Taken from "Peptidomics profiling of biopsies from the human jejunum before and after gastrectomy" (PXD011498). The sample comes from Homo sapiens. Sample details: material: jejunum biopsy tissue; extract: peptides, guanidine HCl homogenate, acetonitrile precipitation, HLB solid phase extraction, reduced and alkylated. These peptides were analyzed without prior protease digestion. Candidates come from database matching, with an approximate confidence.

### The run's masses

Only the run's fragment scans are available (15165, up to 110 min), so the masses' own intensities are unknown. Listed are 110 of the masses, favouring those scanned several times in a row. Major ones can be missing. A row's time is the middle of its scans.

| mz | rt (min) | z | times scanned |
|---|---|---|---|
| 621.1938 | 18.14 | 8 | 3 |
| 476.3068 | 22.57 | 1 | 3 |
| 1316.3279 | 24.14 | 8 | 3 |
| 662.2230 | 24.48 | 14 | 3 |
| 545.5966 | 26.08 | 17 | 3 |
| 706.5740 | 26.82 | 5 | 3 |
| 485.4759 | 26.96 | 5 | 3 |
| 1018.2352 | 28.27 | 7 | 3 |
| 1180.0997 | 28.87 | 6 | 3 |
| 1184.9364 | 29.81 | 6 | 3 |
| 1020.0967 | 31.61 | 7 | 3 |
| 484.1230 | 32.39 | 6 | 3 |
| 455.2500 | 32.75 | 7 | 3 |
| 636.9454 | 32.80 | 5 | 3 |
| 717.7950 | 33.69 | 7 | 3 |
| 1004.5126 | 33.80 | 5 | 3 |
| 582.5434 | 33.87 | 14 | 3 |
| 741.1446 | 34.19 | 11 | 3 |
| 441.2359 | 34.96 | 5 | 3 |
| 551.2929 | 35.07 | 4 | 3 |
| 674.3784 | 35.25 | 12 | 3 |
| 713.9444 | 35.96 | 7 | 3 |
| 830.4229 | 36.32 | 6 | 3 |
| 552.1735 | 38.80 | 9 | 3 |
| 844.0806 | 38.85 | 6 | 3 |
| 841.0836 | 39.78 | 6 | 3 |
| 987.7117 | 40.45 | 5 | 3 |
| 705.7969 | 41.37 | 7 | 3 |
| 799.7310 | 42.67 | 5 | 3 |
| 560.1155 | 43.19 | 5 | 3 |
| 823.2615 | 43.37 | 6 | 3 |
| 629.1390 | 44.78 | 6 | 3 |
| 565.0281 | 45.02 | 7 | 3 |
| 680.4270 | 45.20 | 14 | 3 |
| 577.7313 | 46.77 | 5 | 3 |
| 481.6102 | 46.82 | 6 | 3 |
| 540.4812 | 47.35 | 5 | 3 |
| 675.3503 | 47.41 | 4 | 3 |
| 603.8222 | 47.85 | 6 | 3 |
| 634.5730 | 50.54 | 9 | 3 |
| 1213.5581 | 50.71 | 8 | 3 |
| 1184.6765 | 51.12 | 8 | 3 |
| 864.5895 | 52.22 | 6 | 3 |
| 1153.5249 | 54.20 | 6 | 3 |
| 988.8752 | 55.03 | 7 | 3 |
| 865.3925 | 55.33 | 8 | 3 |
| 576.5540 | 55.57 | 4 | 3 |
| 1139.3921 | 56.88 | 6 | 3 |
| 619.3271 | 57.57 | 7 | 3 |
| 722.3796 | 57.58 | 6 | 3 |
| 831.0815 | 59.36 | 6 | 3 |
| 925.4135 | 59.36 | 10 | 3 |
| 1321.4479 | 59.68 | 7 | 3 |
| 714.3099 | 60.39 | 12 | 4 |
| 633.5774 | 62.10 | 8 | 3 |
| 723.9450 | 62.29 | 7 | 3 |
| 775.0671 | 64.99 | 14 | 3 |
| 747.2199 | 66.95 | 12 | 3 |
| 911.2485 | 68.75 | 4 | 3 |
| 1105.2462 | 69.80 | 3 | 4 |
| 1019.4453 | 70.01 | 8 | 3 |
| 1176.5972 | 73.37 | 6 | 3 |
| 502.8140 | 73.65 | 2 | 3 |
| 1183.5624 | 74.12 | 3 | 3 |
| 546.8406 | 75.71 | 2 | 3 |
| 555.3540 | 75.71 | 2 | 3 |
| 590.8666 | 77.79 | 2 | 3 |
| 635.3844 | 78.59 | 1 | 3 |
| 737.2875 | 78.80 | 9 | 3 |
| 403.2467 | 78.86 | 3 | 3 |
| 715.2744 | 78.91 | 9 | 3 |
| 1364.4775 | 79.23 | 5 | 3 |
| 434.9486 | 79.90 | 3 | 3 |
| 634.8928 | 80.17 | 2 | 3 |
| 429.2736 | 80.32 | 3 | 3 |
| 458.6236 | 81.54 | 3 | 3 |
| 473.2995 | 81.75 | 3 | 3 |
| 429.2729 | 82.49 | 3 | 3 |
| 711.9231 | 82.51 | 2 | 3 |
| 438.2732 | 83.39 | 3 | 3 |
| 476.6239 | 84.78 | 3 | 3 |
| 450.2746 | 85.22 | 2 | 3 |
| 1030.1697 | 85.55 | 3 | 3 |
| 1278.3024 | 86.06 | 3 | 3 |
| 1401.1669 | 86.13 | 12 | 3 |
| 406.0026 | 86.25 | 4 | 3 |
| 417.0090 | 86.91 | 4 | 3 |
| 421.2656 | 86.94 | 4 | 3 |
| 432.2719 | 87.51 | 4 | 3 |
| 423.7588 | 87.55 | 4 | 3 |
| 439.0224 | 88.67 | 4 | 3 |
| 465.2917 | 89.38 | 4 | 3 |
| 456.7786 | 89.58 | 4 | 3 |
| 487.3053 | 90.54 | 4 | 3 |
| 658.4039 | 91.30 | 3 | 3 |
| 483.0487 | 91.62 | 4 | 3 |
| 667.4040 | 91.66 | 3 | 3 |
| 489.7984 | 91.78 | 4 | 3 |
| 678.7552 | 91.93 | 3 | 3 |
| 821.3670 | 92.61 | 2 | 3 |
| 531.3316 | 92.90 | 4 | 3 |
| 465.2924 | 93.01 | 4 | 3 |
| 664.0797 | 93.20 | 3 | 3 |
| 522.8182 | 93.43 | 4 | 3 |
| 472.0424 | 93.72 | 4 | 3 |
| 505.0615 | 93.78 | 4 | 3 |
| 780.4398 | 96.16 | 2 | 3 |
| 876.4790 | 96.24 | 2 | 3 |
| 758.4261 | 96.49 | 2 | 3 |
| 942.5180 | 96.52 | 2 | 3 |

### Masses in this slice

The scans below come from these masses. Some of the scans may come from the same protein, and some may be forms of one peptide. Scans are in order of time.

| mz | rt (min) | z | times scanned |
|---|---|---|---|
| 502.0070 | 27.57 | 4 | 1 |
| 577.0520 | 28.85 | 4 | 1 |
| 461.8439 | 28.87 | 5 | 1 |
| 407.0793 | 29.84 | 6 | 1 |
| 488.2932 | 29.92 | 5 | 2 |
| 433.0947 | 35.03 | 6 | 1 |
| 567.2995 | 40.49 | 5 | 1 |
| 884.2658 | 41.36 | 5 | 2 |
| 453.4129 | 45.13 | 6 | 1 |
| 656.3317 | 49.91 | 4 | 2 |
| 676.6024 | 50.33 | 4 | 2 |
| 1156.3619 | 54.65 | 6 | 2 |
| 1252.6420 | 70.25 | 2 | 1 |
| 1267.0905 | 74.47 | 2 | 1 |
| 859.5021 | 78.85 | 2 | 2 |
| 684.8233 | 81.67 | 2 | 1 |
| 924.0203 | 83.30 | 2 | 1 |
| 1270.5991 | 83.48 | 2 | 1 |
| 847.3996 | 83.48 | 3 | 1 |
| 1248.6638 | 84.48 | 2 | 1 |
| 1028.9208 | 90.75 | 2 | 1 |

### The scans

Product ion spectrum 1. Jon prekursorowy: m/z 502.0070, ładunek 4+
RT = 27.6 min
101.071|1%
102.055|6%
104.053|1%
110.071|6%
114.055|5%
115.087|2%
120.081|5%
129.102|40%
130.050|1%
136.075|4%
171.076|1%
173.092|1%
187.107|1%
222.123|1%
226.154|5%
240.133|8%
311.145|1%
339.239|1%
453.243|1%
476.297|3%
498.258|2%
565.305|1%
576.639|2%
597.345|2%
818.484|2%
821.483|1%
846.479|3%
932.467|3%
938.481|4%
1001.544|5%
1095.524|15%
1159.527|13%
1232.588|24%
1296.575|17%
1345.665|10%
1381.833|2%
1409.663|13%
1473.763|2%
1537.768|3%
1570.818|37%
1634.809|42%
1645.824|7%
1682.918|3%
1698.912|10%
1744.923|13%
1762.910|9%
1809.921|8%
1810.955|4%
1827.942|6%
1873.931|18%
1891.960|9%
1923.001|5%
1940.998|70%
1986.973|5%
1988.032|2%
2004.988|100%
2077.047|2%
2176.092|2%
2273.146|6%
Identified fragments: 1159.527 (y9+); 1296.575 (y10+ +H); 1409.663 (y11+ +L); 1537.768 (y12+ +K); 1634.809 (y13+ +P); 1762.910 (y14+ +K); 1891.960 (y15+ +E); 114.055 (b1+ +[+42.0106]-A); 846.479 (b7+); 130.050 (y1-H2O+); 932.467 (y8-CH4SO+); 1095.524 (y9-CH4SO+); 1232.588 (y10-CH4SO+); 1345.665 (y11-CH4SO+); 1473.763 (y12-CH4SO+); 1570.818 (y13-CH4SO+); 1698.912 (y14-CH4SO+); 1744.923 (y14-H2O+); 1873.931 (y15-H2O+); 818.484 (a7+); 2004.988 (p+); 339.239 (internal PKL); 476.297 (internal PKLH); 102.055 (immonium E); 104.053 (immonium M); 110.071 (immonium H); 120.081 (immonium F); 136.075 (immonium Y)
Peptide: [+42.0106]-AEKPKLHYFNARGRM[+15.9949]E, 90%

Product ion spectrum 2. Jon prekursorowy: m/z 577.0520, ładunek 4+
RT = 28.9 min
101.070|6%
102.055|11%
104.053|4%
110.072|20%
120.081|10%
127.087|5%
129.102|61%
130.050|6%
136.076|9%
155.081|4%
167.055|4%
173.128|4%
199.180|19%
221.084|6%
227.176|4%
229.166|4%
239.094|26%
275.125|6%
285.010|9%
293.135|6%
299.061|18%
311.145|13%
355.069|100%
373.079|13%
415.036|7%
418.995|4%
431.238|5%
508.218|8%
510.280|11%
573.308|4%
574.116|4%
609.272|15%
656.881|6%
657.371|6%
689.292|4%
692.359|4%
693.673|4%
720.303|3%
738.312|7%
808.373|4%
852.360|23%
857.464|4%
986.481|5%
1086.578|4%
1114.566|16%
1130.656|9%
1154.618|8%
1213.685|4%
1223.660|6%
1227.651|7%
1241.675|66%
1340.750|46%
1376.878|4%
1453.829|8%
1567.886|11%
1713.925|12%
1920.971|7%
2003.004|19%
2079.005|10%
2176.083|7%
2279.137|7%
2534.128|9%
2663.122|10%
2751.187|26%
Identified fragments: 293.135 (y2+ +HH); 508.218 (y4+ +SQ); 609.272 (y5+ +T); 738.312 (y6+ +E); 852.360 (y7+ +N); 2079.005 (y18+); 693.673 (y18+++); 227.176 (b2+ +LI); 1241.675 (b11+); 1340.750 (b12+ +V); 1453.829 (b13+ +I); 1567.886 (b14+ +N); 275.125 (y2-H2O+); 720.303 (y6-H2O+); 1223.660 (b11-H2O+); 199.180 (a2+); 1213.685 (a11+); 101.070 (immonium Q); 102.055 (immonium E); 110.072 (immonium H)
Peptide: LIKTVETRDGQVINETSQHH, 90%

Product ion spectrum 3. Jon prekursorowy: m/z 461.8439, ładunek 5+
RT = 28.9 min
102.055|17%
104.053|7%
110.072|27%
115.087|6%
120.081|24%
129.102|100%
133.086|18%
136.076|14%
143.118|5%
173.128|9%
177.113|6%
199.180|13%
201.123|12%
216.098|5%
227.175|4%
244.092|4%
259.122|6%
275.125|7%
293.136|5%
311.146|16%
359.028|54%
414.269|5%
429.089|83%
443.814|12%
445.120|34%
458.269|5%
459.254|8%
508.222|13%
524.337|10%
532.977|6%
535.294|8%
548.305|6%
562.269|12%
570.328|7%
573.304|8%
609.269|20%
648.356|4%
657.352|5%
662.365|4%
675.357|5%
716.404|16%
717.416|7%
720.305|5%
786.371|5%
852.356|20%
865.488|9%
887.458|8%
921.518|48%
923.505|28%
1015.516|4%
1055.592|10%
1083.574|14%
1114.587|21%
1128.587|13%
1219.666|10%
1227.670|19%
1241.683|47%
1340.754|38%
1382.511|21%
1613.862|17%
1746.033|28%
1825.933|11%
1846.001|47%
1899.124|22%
The same neutral mass as scan 2, in a different charge state and at about the same time. The peaks in common include scan 2's b2+, b11+, b12+, y2+, y4+, y5+ and y7+.
Identified fragments: 293.136 (y2+ +HH); 508.222 (y4+ +SQ); 609.269 (y5+ +T); 852.356 (y7+ +NE); 227.175 (b2+ +LI); 1241.683 (b11+); 1340.754 (b12+ +V); 275.125 (y2-H2O+); 720.305 (y6-H2O+); 548.305 (b10-H2O++); 662.365 (b12-NH3++); 199.180 (a2+); 102.055 (immonium E); 110.072 (immonium H)
Peptide: LIKTVETRDGQVINETSQHH, 90%

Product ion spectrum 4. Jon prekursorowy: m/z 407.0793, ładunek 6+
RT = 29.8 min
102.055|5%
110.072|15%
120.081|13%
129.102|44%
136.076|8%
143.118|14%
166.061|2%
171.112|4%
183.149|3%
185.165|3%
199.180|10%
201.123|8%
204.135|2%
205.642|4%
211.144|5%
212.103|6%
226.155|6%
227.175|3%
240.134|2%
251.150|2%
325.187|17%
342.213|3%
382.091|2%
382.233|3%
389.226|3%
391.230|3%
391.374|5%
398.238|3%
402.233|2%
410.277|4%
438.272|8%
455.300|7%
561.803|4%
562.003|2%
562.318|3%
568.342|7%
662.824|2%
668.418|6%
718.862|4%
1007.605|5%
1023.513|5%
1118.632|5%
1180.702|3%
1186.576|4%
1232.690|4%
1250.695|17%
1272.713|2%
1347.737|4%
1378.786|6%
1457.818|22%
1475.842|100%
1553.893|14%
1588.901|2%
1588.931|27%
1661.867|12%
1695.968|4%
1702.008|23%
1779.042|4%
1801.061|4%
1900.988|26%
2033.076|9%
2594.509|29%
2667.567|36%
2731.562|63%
Identified fragments: 204.135 (y2+ +GK); 668.418 (y6+); 561.803 (y10++); 1250.695 (y11+ +K); 1378.786 (y12+ +K); 1475.842 (y13+ +P); 1588.931 (y14+ +L); 1702.008 (y15+ +L); 211.144 (b2+ +LP); 325.187 (b3+ +N); 438.272 (b4+ +I); 129.102 (y1-H2O+); 1232.690 (y11-H2O+); 1457.818 (y13-H2O+); 183.149 (a2+); 410.277 (a4+); 455.300 (internal PKKT); 102.055 (immonium E); 110.072 (immonium H)
Peptide: LPNIQAVLLPKKTESHHKAKGK, 99%

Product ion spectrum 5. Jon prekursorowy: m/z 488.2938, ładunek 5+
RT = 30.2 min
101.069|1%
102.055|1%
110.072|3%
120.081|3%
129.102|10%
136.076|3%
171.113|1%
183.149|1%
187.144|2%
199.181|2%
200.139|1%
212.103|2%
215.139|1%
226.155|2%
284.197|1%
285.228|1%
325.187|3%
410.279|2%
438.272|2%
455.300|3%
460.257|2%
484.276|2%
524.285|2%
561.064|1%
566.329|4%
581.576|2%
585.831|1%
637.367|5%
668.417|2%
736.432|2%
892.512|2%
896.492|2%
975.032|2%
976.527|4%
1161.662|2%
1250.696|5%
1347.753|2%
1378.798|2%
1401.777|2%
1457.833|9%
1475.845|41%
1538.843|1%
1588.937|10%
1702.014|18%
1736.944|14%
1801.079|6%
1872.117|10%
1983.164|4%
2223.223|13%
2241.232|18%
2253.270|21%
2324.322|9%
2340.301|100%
Same neutral mass as scan 4, in a different charge state and at about the same time. Shared peaks include scan 4's b3+, b4+, y6+, y11+, y12+, y13+, y14+ and y15+.
Identified fragments: 668.417 (y6+); 892.512 (y8+ +SH); 1250.696 (y11+ +KTE); 1378.798 (y12+ +K); 1475.845 (y13+ +P); 1588.937 (y14+ +L); 1702.014 (y15+ +L); 1801.079 (y16+ +V); 1872.117 (y17+ +A); 325.187 (b3+ +LPN); 438.272 (b4+ +I); 566.329 (b5+ +Q); 637.367 (b6+ +A); 736.432 (b7+ +V); 129.102 (y1-H2O+); 1457.833 (y13-H2O+); 1983.164 (y18-NH3+); 183.149 (a2+); 410.279 (a4+); 284.197 (internal AVL); 455.300 (internal PKKT); 524.285 (internal PNIQA); 101.069 (immonium Q); 102.055 (immonium E); 110.072 (immonium H)
Peptide: LPNIQAVLLPKKTESHHKAKGK, 99%

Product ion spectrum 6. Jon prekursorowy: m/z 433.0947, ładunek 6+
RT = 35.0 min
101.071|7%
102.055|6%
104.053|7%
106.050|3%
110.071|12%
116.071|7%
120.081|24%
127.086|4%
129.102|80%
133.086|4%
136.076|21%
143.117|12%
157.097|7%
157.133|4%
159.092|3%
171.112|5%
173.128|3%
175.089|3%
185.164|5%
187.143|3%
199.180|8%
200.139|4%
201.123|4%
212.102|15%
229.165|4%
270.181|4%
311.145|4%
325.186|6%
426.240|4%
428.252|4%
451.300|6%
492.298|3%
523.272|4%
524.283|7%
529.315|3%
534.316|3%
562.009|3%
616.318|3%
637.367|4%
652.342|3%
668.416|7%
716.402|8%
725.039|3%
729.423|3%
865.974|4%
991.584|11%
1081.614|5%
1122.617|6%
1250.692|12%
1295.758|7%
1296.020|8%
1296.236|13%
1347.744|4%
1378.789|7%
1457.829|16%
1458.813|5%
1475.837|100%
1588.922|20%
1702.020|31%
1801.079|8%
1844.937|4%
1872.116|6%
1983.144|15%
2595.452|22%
Compared with scan 5, this peptide measures about 156.09 Da heavier. Shared peaks include scan 5's y6+, y11+, y12+, y13+, y14+, y16+ and y17+.
Identified fragments: 668.416 (y6+); 1250.692 (y11+); 1378.789 (y12+ +K); 1475.837 (y13+ +P); 1588.922 (y14+ +L); 1801.079 (y16+ +VL); 1872.116 (y17+ +A); 157.097 (b2+ +GV); 270.181 (b3+ +L); 1702.020 (b16+); 1457.829 (y13-H2O+); 1458.813 (y13-NH3+); 729.423 (y13-H2O++); 1983.144 (y18-NH3+); 991.584 (y18-H2O++); 129.102 (a2+); 143.117 (internal AV-CO); 171.112 (internal AV); 200.139 (internal KA); 212.102 (internal PN); 325.186 (internal LPN); 524.283 (internal PNIQA); 101.071 (immonium Q); 102.055 (immonium E); 110.071 (immonium H)
Peptide: GVLPNIQAVLLPKKTESHHKAKGK, 90%

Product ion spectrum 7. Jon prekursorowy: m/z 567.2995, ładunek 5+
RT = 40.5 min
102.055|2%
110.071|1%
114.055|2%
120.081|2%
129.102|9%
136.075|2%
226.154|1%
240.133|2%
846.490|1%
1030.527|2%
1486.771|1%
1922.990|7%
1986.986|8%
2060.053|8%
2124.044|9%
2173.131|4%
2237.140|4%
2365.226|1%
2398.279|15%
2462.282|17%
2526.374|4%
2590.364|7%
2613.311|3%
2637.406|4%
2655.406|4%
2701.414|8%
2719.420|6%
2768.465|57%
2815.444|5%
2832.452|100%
Relative to scan 1, this peptide measures about 827.46 Da heavier. Recurring here: scan 1's b1+ and b7+. Shifted by that mass: scan 1's y10+ to 2124.044 (y17+ here), y11+ to 2237.140 (y18+ here), y12+ to 2365.226 (y19+ here), y13+ to 2462.282 (y20+ here), y14+ to 2590.364 (y21+ here).
Identified fragments: 2124.044 (y17+); 2237.140 (y18+ +L); 2365.226 (y19+ +K); 2462.282 (y20+ +P); 2590.364 (y21+ +K); 2719.420 (y22+ +E); 114.055 (b1+ +[+42.0106]-A); 846.490 (b7+); 1986.986 (b16+); 1922.990 (y16-CH4SO+); 2060.053 (y17-CH4SO+); 2173.131 (y18-CH4SO+); 2398.279 (y20-CH4SO+); 2526.374 (y21-CH4SO+); 2655.406 (y22-CH4SO+); 2701.414 (y22-H2O+); 2613.311 (b21-NH3+); 2832.452 (p+); 102.055 (immonium E); 110.071 (immonium H); 120.081 (immonium F); 136.075 (immonium Y)
Peptide: [+42.0106]-AEKPKLHYFNARGRM[+15.9949]ESTRWLLA, 85%

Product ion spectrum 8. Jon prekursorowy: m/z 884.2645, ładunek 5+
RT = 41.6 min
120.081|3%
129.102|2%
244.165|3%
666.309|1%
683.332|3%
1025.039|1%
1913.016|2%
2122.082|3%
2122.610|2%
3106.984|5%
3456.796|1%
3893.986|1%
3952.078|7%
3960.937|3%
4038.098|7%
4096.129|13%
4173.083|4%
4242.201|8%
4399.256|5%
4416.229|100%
Identified fragments: no ion series assigned
Peptide: none found

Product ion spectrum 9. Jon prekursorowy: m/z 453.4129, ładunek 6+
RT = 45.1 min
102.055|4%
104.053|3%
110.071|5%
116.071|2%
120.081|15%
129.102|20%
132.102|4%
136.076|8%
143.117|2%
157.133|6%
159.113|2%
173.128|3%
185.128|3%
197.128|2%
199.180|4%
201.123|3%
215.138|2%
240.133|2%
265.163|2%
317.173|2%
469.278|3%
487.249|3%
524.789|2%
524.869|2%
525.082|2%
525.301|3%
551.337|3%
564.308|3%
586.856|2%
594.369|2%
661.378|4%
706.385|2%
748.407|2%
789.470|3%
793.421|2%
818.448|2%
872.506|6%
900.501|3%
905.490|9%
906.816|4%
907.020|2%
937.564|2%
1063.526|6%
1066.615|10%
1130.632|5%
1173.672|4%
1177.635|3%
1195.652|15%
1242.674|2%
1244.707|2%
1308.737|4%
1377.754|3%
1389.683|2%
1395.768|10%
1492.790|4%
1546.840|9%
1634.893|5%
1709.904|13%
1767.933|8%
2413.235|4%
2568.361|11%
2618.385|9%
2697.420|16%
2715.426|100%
Identified fragments: 937.564 (y7+); 1066.615 (y8+ +E); 1195.652 (y9+ +E); 1308.737 (y10+ +L); 1395.768 (y11+ +S); 1767.933 (y14+ +DEK); 2618.385 (y22+); 1063.526 (b10+); 525.301 (y8-NH3++); 1177.635 (y9-H2O+); 1377.754 (y11-H2O+); 1634.893 (y13-H2O+); 818.448 (y13-NH3++); 1389.683 (b13-H2O+); 2715.426 (p+); 102.055 (immonium E); 104.053 (immonium M); 120.081 (immonium F)
Peptide: PGSPRKPPMDEKSLEEARKIFRF, 90%

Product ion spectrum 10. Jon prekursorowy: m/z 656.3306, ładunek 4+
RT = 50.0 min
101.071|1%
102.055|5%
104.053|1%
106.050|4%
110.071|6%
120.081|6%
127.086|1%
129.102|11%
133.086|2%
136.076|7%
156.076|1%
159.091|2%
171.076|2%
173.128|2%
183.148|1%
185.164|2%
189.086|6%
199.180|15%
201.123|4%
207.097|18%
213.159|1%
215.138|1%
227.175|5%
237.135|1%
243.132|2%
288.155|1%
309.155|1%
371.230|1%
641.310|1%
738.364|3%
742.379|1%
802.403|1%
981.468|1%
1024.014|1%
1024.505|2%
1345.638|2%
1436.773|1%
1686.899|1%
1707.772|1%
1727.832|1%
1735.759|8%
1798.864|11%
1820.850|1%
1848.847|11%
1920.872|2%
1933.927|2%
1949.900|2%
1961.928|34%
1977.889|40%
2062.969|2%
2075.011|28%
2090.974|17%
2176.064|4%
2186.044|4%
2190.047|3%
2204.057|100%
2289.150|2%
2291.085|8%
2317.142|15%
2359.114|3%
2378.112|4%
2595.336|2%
Identified fragments: 106.050 (y1+ +S); 207.097 (y2+ +T); 227.175 (b2+ +II); 1727.832 (b15+); 1798.864 (b16+ +A); 1961.928 (b17+ +Y); 981.468 (b17++); 2075.011 (b18+ +L); 2204.057 (b19+ +E); 2317.142 (b20+ +I); 189.086 (y2-H2O+); 288.155 (y3-H2O+); 2378.112 (y21-H2O+); 2186.044 (b19-H2O+); 199.180 (a2+); 1933.927 (a17+); 2176.064 (a19+); 2289.150 (a20+); 173.128 (internal VT-CO); 185.164 (internal IV-CO); 201.123 (internal VT); 213.159 (internal IV); 215.138 (internal LE-CO); 243.132 (internal LE); 738.364 (internal PHSRPY); 102.055 (immonium E); 104.053 (immonium M); 110.071 (immonium H); 136.076 (immonium Y)
Peptide: IIGGTEC[+57.0215]KPHSRPYMAYLEIVTS, 90%

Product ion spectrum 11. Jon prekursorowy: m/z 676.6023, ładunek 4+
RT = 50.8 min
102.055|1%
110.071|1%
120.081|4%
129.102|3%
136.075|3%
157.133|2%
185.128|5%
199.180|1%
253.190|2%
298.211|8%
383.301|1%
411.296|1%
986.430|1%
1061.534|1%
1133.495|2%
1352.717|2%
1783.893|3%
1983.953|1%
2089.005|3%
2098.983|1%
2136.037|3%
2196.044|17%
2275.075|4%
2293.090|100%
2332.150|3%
Identified fragments: 1061.534 (y8+); 1783.893 (y15+); 1983.953 (y17+ +AE); 2098.983 (y18+ +D); 2196.044 (y19+ +P); 2293.090 (y20+ +P); 185.128 (b2+ +LA); 298.211 (b3+ +L); 411.296 (b4+ +L); 2275.075 (y20-H2O+); 157.133 (a2+); 383.301 (a4+); 102.055 (immonium E); 110.071 (immonium H); 120.081 (immonium F)
Peptide: LALLPPDAEGPHGQFVSEKRVEQW, 90%

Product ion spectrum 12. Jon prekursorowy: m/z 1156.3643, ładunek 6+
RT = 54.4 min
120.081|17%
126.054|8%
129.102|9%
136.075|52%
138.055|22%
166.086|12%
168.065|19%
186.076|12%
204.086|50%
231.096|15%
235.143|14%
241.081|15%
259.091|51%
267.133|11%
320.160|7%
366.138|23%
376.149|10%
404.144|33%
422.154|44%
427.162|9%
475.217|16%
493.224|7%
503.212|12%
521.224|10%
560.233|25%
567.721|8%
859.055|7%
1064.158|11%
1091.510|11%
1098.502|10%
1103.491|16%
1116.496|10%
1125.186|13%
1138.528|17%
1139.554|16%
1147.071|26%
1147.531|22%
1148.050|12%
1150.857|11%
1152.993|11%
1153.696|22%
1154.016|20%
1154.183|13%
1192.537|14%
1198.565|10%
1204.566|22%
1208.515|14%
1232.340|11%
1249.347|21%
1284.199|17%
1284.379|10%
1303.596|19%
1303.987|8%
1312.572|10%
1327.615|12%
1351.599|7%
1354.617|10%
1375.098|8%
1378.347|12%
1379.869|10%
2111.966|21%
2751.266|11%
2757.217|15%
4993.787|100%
Identified fragments: no ion series assigned
Peptide: no reliable match

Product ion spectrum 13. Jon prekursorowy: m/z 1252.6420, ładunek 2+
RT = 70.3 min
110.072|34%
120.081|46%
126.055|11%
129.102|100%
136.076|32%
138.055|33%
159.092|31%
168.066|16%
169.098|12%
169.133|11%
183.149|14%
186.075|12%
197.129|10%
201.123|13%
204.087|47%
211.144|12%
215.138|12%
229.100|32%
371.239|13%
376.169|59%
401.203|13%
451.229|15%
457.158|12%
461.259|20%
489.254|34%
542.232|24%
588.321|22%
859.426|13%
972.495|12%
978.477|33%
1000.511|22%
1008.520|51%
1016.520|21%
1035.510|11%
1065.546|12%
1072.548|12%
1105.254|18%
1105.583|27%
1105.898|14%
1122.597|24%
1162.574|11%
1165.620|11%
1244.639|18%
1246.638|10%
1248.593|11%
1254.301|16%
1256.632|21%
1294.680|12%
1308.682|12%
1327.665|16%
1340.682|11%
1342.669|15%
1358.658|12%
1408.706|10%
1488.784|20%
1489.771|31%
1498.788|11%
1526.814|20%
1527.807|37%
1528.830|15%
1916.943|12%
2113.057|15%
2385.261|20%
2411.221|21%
Identified fragments: 978.477 (y9+); 1488.784 (y14+); 1008.520 (y19++); 229.100 (b2+ +PM); 376.169 (b3+ +F); 489.254 (b4+ +I); 588.321 (b5+ +V); 1016.520 (b9+); 1526.814 (b14+); 215.138 (y2-H2O+); 461.259 (a4+); 120.081 (immonium F); 1527.807 (b14+ isotope)
Peptide: PMFIVNTNVPRASVPDGFLSELT, 90%

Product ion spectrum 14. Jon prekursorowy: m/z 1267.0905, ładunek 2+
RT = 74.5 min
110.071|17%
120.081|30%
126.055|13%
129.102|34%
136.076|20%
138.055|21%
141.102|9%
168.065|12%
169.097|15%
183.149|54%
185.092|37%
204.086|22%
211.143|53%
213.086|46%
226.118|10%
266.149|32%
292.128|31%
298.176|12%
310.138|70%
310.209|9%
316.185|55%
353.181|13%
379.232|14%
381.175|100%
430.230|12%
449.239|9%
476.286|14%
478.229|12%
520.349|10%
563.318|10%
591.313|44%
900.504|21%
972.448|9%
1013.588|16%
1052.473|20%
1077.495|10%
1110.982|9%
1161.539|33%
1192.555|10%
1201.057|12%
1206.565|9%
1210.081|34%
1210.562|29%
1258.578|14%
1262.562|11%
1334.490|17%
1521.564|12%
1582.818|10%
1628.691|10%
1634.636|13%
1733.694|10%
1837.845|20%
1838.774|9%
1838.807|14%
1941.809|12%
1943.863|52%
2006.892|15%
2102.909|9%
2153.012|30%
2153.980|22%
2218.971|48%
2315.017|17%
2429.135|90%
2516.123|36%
Identified fragments: 316.185 (y3+ +PLS); 430.230 (y4+ +N); 1334.490 (y12+); 2153.012 (y19+); 213.086 (b2+ +DP); 310.138 (b3+ +P); 381.175 (b4+ +A); 478.229 (b5+ +P); 591.313 (b6+ +L); 900.504 (b9+ +PLV); 1013.588 (b10+ +I); 972.448 (b18++); 1052.473 (b19++ +C[+57.0215]); 2315.017 (b21+ +NP); 298.176 (y3-H2O+); 1201.057 (y22-NH3++); 292.128 (b3-H2O+); 185.092 (a2+); 353.181 (a4+); 563.318 (a6+); 1258.578 (p-NH3++); 266.149 (internal PPA); 310.209 (internal PLV); 379.232 (internal PAPL); 476.286 (internal PPAPL); 520.349 (internal PLPLV); 110.071 (immonium H)
Peptide: DPPAPLPLVIWHGMGDSC[+57.0215]C[+57.0215]NPLS, 99%

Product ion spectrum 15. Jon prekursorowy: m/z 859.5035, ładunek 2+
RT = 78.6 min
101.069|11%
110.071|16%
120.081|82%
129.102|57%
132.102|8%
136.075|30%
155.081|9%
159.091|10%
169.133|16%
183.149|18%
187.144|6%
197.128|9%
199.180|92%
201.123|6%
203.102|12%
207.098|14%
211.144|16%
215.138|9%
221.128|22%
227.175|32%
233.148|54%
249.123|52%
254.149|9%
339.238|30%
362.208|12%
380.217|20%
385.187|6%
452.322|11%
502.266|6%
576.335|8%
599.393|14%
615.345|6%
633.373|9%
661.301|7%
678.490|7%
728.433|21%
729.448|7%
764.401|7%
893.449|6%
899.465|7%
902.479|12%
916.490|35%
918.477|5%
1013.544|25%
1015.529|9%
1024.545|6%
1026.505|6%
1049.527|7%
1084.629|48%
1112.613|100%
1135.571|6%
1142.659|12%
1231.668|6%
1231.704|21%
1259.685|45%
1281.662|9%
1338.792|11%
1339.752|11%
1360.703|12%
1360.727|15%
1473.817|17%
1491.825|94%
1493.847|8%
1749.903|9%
Identified fragments: 132.102 (y1+ +L); 233.148 (y2+ +T); 380.217 (y3+ +F); 576.335 (y5+ +PV); 764.401 (y7+ +MG); 893.449 (y8+ +E); 1491.825 (y13+); 227.175 (b2+ +LI); 678.490 (b6+); 1142.659 (b10+); 1338.792 (b12+ +PV); 215.138 (y2-H2O+); 362.208 (y3-H2O+); 615.345 (y6-H2O+); 1135.571 (y10-H2O+); 1473.817 (y13-H2O+); 199.180 (a2+); 254.149 (internal GPV); 339.238 (internal PLK); 385.187 (internal MGPV); 452.322 (internal IPLK); 599.393 (internal PLKIF); 728.433 (internal PLKIFE); 120.081 (immonium F)
Peptide: LIPLKIFEMGPVFTL, 99%

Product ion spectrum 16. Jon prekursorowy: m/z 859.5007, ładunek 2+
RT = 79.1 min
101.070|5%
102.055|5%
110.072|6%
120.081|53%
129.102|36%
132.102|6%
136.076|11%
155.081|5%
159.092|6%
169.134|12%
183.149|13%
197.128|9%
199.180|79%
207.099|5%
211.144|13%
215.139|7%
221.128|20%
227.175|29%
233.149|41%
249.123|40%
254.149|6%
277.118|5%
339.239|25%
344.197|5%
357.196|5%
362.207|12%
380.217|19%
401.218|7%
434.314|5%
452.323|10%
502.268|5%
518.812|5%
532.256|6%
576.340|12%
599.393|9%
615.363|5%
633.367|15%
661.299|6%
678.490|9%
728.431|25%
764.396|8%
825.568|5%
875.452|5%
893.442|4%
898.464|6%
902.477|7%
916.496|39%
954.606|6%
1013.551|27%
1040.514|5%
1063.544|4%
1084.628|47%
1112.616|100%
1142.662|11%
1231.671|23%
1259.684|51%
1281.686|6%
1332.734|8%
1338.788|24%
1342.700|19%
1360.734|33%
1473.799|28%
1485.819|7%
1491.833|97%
The same precursor as scan 15. Shared peaks include scan 15's b12+, y1+, y2+, y3+, y5+, y7+, y8+ and y13+.
Identified fragments: 132.102 (y1+ +L); 233.149 (y2+ +T); 380.217 (y3+ +F); 576.340 (y5+ +PV); 633.367 (y6+ +G); 764.396 (y7+ +M); 893.442 (y8+ +E); 1040.514 (y9+ +F); 1281.686 (y11+ +KI); 1491.833 (y13+ +PL); 227.175 (b2+ +LI); 678.490 (b6+); 825.568 (b7+ +F); 954.606 (b8+ +E); 1142.662 (b10+ +MG); 1338.788 (b12+ +PV); 215.139 (y2-H2O+); 362.207 (y3-H2O+); 1473.799 (y13-H2O+); 199.180 (a2+); 155.081 (internal GP); 169.134 (internal PV-CO); 183.149 (internal IP-CO); 197.128 (internal PV); 211.144 (internal IP); 221.128 (internal FT-CO); 249.123 (internal FT); 254.149 (internal GPV); 277.118 (internal FE); 339.239 (internal PLK); 344.197 (internal PVF); 401.218 (internal GPVF); 452.323 (internal IPLK); 599.393 (internal PLKIF); 728.431 (internal PLKIFE); 102.055 (immonium E); 120.081 (immonium F)
Peptide: LIPLKIFEMGPVFTL, 99%

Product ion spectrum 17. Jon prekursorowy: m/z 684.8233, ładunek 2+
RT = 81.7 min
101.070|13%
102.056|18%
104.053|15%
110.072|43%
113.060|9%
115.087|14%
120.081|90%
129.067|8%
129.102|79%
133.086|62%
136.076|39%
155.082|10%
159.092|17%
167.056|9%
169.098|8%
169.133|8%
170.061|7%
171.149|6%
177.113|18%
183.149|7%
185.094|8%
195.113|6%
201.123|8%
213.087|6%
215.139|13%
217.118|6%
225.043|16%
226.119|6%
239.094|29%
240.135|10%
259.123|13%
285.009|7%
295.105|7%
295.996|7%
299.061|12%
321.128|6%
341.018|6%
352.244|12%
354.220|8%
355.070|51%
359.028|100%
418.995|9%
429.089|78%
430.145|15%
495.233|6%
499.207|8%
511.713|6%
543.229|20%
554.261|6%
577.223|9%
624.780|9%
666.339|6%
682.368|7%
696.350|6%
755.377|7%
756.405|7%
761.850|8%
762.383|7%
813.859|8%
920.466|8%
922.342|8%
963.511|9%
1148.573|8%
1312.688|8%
Identified fragments: no ion series assigned
Peptide: unassigned

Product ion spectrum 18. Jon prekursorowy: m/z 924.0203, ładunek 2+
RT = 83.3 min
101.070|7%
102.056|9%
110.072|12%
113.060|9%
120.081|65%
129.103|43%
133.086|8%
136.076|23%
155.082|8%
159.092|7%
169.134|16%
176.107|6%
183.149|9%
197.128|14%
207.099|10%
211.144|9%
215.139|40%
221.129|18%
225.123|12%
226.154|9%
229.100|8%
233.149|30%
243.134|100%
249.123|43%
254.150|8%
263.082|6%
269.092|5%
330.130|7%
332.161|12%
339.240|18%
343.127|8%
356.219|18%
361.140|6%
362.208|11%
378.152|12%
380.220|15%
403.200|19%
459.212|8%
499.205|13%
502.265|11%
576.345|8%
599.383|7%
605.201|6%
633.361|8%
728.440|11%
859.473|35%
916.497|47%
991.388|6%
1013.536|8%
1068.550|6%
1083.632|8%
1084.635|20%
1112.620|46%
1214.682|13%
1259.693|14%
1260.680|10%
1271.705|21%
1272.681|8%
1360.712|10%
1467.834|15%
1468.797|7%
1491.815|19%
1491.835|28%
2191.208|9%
Compared with scan 15, this peptide measures about 129.03 Da heavier. The peaks in common include scan 15's y2+, y3+, y5+ and y13+. Shifted by that mass: that scan's b10+ to 1271.705 (b11+ here), b12+ to 1467.834 (b13+ here).
Identified fragments: 233.149 (y2+ +TL); 380.220 (y3+ +F); 576.345 (y5+ +PV); 633.361 (y6+ +G); 1491.835 (y13+); 243.134 (b2+ +EL); 356.219 (b3+ +I); 1083.632 (b9+); 1214.682 (b10+ +M); 1271.705 (b11+ +G); 1467.834 (b13+ +PV); 362.208 (y3-H2O+); 225.123 (b2-H2O+); 102.056 (a1+); 215.139 (a2+); 254.150 (internal GPV); 339.240 (internal PLK); 728.440 (internal PLKIFE); 120.081 (immonium F)
Peptide: ELIPLKIFEMGPVFTL, 90%

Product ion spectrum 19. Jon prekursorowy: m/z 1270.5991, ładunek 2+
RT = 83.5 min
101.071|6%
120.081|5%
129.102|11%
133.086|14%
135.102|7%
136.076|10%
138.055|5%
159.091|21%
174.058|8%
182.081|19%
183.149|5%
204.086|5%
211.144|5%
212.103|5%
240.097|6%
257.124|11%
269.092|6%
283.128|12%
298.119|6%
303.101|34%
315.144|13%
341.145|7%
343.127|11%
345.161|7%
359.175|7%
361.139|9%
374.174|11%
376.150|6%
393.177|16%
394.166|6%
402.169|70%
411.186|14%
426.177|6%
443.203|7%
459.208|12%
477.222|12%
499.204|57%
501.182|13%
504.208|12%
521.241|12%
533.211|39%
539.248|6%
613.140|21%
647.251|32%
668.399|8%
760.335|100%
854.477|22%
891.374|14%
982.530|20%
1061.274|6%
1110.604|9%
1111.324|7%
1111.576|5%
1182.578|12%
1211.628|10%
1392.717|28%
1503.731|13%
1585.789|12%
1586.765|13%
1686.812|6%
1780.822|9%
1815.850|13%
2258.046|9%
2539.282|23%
Identified fragments: 182.081 (y1+ +Y); 283.128 (y2+ +T); 411.186 (y3+ +Q); 539.248 (y4+ +Q); 1182.578 (y9+); 1392.717 (y11+ +PI); 174.058 (b1+ +[+42.0106]-M); 303.101 (b2+ +E); 402.169 (b3+ +V); 533.211 (b4+ +M); 647.251 (b5+ +N); 760.335 (b6+ +L); 891.374 (b7+ +M); 1585.789 (b13+); 1686.812 (b14+ +T); 1815.850 (b15+ +E); 2258.046 (b18+ +WQQ); 393.177 (y3-H2O+); 521.241 (y4-H2O+); 1503.731 (y12-NH3+); 374.174 (a3+); 183.149 (internal PI-CO); 211.144 (internal PI); 257.124 (internal QQ); 315.144 (internal WQ); 345.161 (internal VMN); 359.175 (internal MNL); 443.203 (internal WQQ); 668.399 (internal PIKVTE); 101.071 (immonium Q); 136.076 (immonium Y); 159.091 (immonium W)
Peptide: [+42.0106]-MEVMNLMEQPIKVTEWQQTY, 99%

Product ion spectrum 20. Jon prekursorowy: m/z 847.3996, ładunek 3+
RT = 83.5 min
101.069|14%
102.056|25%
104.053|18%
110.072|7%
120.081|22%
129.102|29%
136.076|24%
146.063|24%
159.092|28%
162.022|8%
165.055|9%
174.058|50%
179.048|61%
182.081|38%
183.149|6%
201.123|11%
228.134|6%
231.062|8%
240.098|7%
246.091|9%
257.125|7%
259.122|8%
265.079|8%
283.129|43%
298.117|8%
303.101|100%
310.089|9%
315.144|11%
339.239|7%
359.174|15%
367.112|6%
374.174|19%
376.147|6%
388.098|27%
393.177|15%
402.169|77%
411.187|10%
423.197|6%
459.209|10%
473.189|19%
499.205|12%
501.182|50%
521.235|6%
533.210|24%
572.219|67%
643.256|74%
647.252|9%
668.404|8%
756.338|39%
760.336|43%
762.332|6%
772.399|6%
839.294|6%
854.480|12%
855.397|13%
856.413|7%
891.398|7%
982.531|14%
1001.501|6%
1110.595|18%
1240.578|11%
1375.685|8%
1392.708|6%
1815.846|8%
Same neutral mass as scan 19, in a different charge state and at about the same time. The peaks in common include that scan's b3+, b4+, b5+, b6+, y1+, y2+, y3+ and y11+.
Identified fragments: 182.081 (y1+ +Y); 283.129 (y2+ +T); 411.187 (y3+ +Q); 1392.708 (y11+); 174.058 (b1+ +[+42.0106]-M); 303.101 (b2+ +E); 402.169 (b3+ +V); 533.210 (b4+ +M); 647.252 (b5+ +N); 760.336 (b6+ +L); 393.177 (y3-H2O+); 521.235 (y4-H2O+); 1375.685 (y11-NH3+); 146.063 (a1+); 374.174 (a3+); 201.123 (internal VT); 228.134 (internal NL); 246.091 (internal MN); 257.125 (internal QQ); 315.144 (internal WQ); 339.239 (internal PIK); 359.174 (internal MNL); 102.056 (immonium E); 104.053 (immonium M); 136.076 (immonium Y); 159.092 (immonium W)
Peptide: [+42.0106]-MEVMNLMEQPIKVTEWQQTY, 99%

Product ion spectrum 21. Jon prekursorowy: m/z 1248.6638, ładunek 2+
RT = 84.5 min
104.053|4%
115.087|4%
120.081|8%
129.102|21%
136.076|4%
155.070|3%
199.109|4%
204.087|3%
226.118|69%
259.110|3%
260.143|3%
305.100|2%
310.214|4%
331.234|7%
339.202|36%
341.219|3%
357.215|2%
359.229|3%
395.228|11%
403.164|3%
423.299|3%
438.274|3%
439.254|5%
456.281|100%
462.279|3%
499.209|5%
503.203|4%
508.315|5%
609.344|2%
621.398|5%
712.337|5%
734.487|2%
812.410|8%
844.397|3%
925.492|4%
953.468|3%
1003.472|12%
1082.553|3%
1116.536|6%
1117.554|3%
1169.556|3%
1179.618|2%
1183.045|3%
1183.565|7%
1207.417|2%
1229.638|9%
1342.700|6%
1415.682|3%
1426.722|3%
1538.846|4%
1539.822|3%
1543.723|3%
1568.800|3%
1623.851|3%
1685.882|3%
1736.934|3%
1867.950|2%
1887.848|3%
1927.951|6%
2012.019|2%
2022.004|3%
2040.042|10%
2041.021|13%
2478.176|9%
Identified fragments: 359.229 (y3+ +QLV); 456.281 (y4+ +P); 305.100 (b2+ +[+42.0106]-MM); 503.203 (b4+ +PT); 812.410 (b7+ +PVI); 925.492 (b8+ +L); 1568.800 (b14+); 1927.951 (b18+); 2041.021 (b19+ +I); 341.219 (y3-H2O+); 438.274 (y4-H2O+); 439.254 (y4-NH3+); 310.214 (internal PVI); 339.202 (internal IPQ); 395.228 (internal PTPV); 423.299 (internal PVIL); 508.315 (internal PTPVI); 621.398 (internal PTPVIL); 104.053 (immonium M)
Peptide: [+42.0106]-MMPTPVILLKEGTDSSQGIPQLV, 90%

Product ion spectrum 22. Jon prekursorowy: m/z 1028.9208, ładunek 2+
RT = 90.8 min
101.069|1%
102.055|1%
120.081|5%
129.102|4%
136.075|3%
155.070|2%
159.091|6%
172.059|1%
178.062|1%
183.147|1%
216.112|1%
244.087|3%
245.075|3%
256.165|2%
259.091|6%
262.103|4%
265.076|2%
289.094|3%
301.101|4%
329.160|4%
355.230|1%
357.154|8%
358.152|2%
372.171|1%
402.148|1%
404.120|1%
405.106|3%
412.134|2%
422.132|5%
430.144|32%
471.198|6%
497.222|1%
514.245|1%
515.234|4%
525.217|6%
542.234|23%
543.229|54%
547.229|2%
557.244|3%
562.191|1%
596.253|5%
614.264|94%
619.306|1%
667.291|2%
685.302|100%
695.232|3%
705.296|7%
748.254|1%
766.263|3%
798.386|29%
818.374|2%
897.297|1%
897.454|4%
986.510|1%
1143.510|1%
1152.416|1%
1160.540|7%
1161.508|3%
Identified fragments: 262.103 (y2+ +QD); 422.132 (y3+ +C[+57.0215]); 695.232 (y6+ +DGT); 766.263 (y7+ +A); 897.297 (y8+ +M); 357.154 (b3+ +[+42.0106]-AGW); 471.198 (b4+ +N); 542.234 (b5+ +A); 705.296 (b6+ +Y); 818.374 (b7+ +I); 1160.540 (b10+ +DNL); 245.075 (y2-NH3+); 404.120 (y3-H2O+); 405.106 (y3-NH3+); 562.191 (y5-H2O+); 748.254 (y7-H2O+); 1143.510 (b10-NH3+); 329.160 (a3+); 358.152 (internal GWN); 136.075 (immonium Y); 159.091 (immonium W)
Peptide: [+42.0106]-AGWNAYIDNLMADGTC[+57.0215]QD, 99%

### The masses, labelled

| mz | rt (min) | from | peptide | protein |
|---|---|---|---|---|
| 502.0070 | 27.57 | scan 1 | [+42.0106]-AEKPKLHYFNARGRM[+15.9949]E | GSTA1 |
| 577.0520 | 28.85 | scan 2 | LIKTVETRDGQVINETSQHH | VIM |
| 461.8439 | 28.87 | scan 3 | LIKTVETRDGQVINETSQHH | VIM |
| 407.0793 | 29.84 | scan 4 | LPNIQAVLLPKKTESHHKAKGK | H2AC4 (or a close relative) |
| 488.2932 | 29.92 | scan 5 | LPNIQAVLLPKKTESHHKAKGK | H2AC4 (or a close relative) |
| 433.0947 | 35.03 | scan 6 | GVLPNIQAVLLPKKTESHHKAKGK | H2AC4 (or a close relative) |
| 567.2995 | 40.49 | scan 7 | [+42.0106]-AEKPKLHYFNARGRM[+15.9949]ESTRWLLA | GSTA1 |
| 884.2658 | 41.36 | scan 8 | unknown | - |
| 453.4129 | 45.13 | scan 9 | PGSPRKPPMDEKSLEEARKIFRF | GSTA1 |
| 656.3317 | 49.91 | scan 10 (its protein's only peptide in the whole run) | IIGGTEC[+57.0215]KPHSRPYMAYLEIVTS | CMA1 (rests on one peptide) |
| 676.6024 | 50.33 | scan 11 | LALLPPDAEGPHGQFVSEKRVEQW | CBR1 |
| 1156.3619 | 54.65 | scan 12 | unknown | - |
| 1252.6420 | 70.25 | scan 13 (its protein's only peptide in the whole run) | PMFIVNTNVPRASVPDGFLSELT | MIF (rests on one peptide) |
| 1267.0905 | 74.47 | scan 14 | DPPAPLPLVIWHGMGDSC[+57.0215]C[+57.0215]NPLS | PPT1 |
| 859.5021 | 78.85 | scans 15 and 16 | LIPLKIFEMGPVFTL | MT-CO2 |
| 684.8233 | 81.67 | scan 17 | unknown | - |
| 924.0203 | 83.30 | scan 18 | ELIPLKIFEMGPVFTL | MT-CO2 |
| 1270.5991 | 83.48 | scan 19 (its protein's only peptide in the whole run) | [+42.0106]-MEVMNLMEQPIKVTEWQQTY | JUP (rests on one peptide) |
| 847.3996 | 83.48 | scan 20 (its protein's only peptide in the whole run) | [+42.0106]-MEVMNLMEQPIKVTEWQQTY | JUP (rests on one peptide) |
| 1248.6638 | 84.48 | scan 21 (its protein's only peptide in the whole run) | [+42.0106]-MMPTPVILLKEGTDSSQGIPQLV | CCT7 (rests on one peptide) |
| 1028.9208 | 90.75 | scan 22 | [+42.0106]-AGWNAYIDNLMADGTC[+57.0215]QD | PFN1 |

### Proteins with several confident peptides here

- Scans 1, 7 and 9: 3 peptides of Glutathione S-transferase A1 (GSTA1, P08263). These scans cover residues 2-24 and 200-222 of its 222 residues.
- Scans 4, 5 and 6: 2 peptides of Histone H2A type 1-B/E (H2AC4, P04908). These scans cover residues 107-130 of its 130 residues. Each could also come from a close relative.
- Scans 15, 16 and 18: 2 peptides of Cytochrome c oxidase subunit 2 (MT-CO2, P00403). These scans cover residues 212-227 of its 227 residues.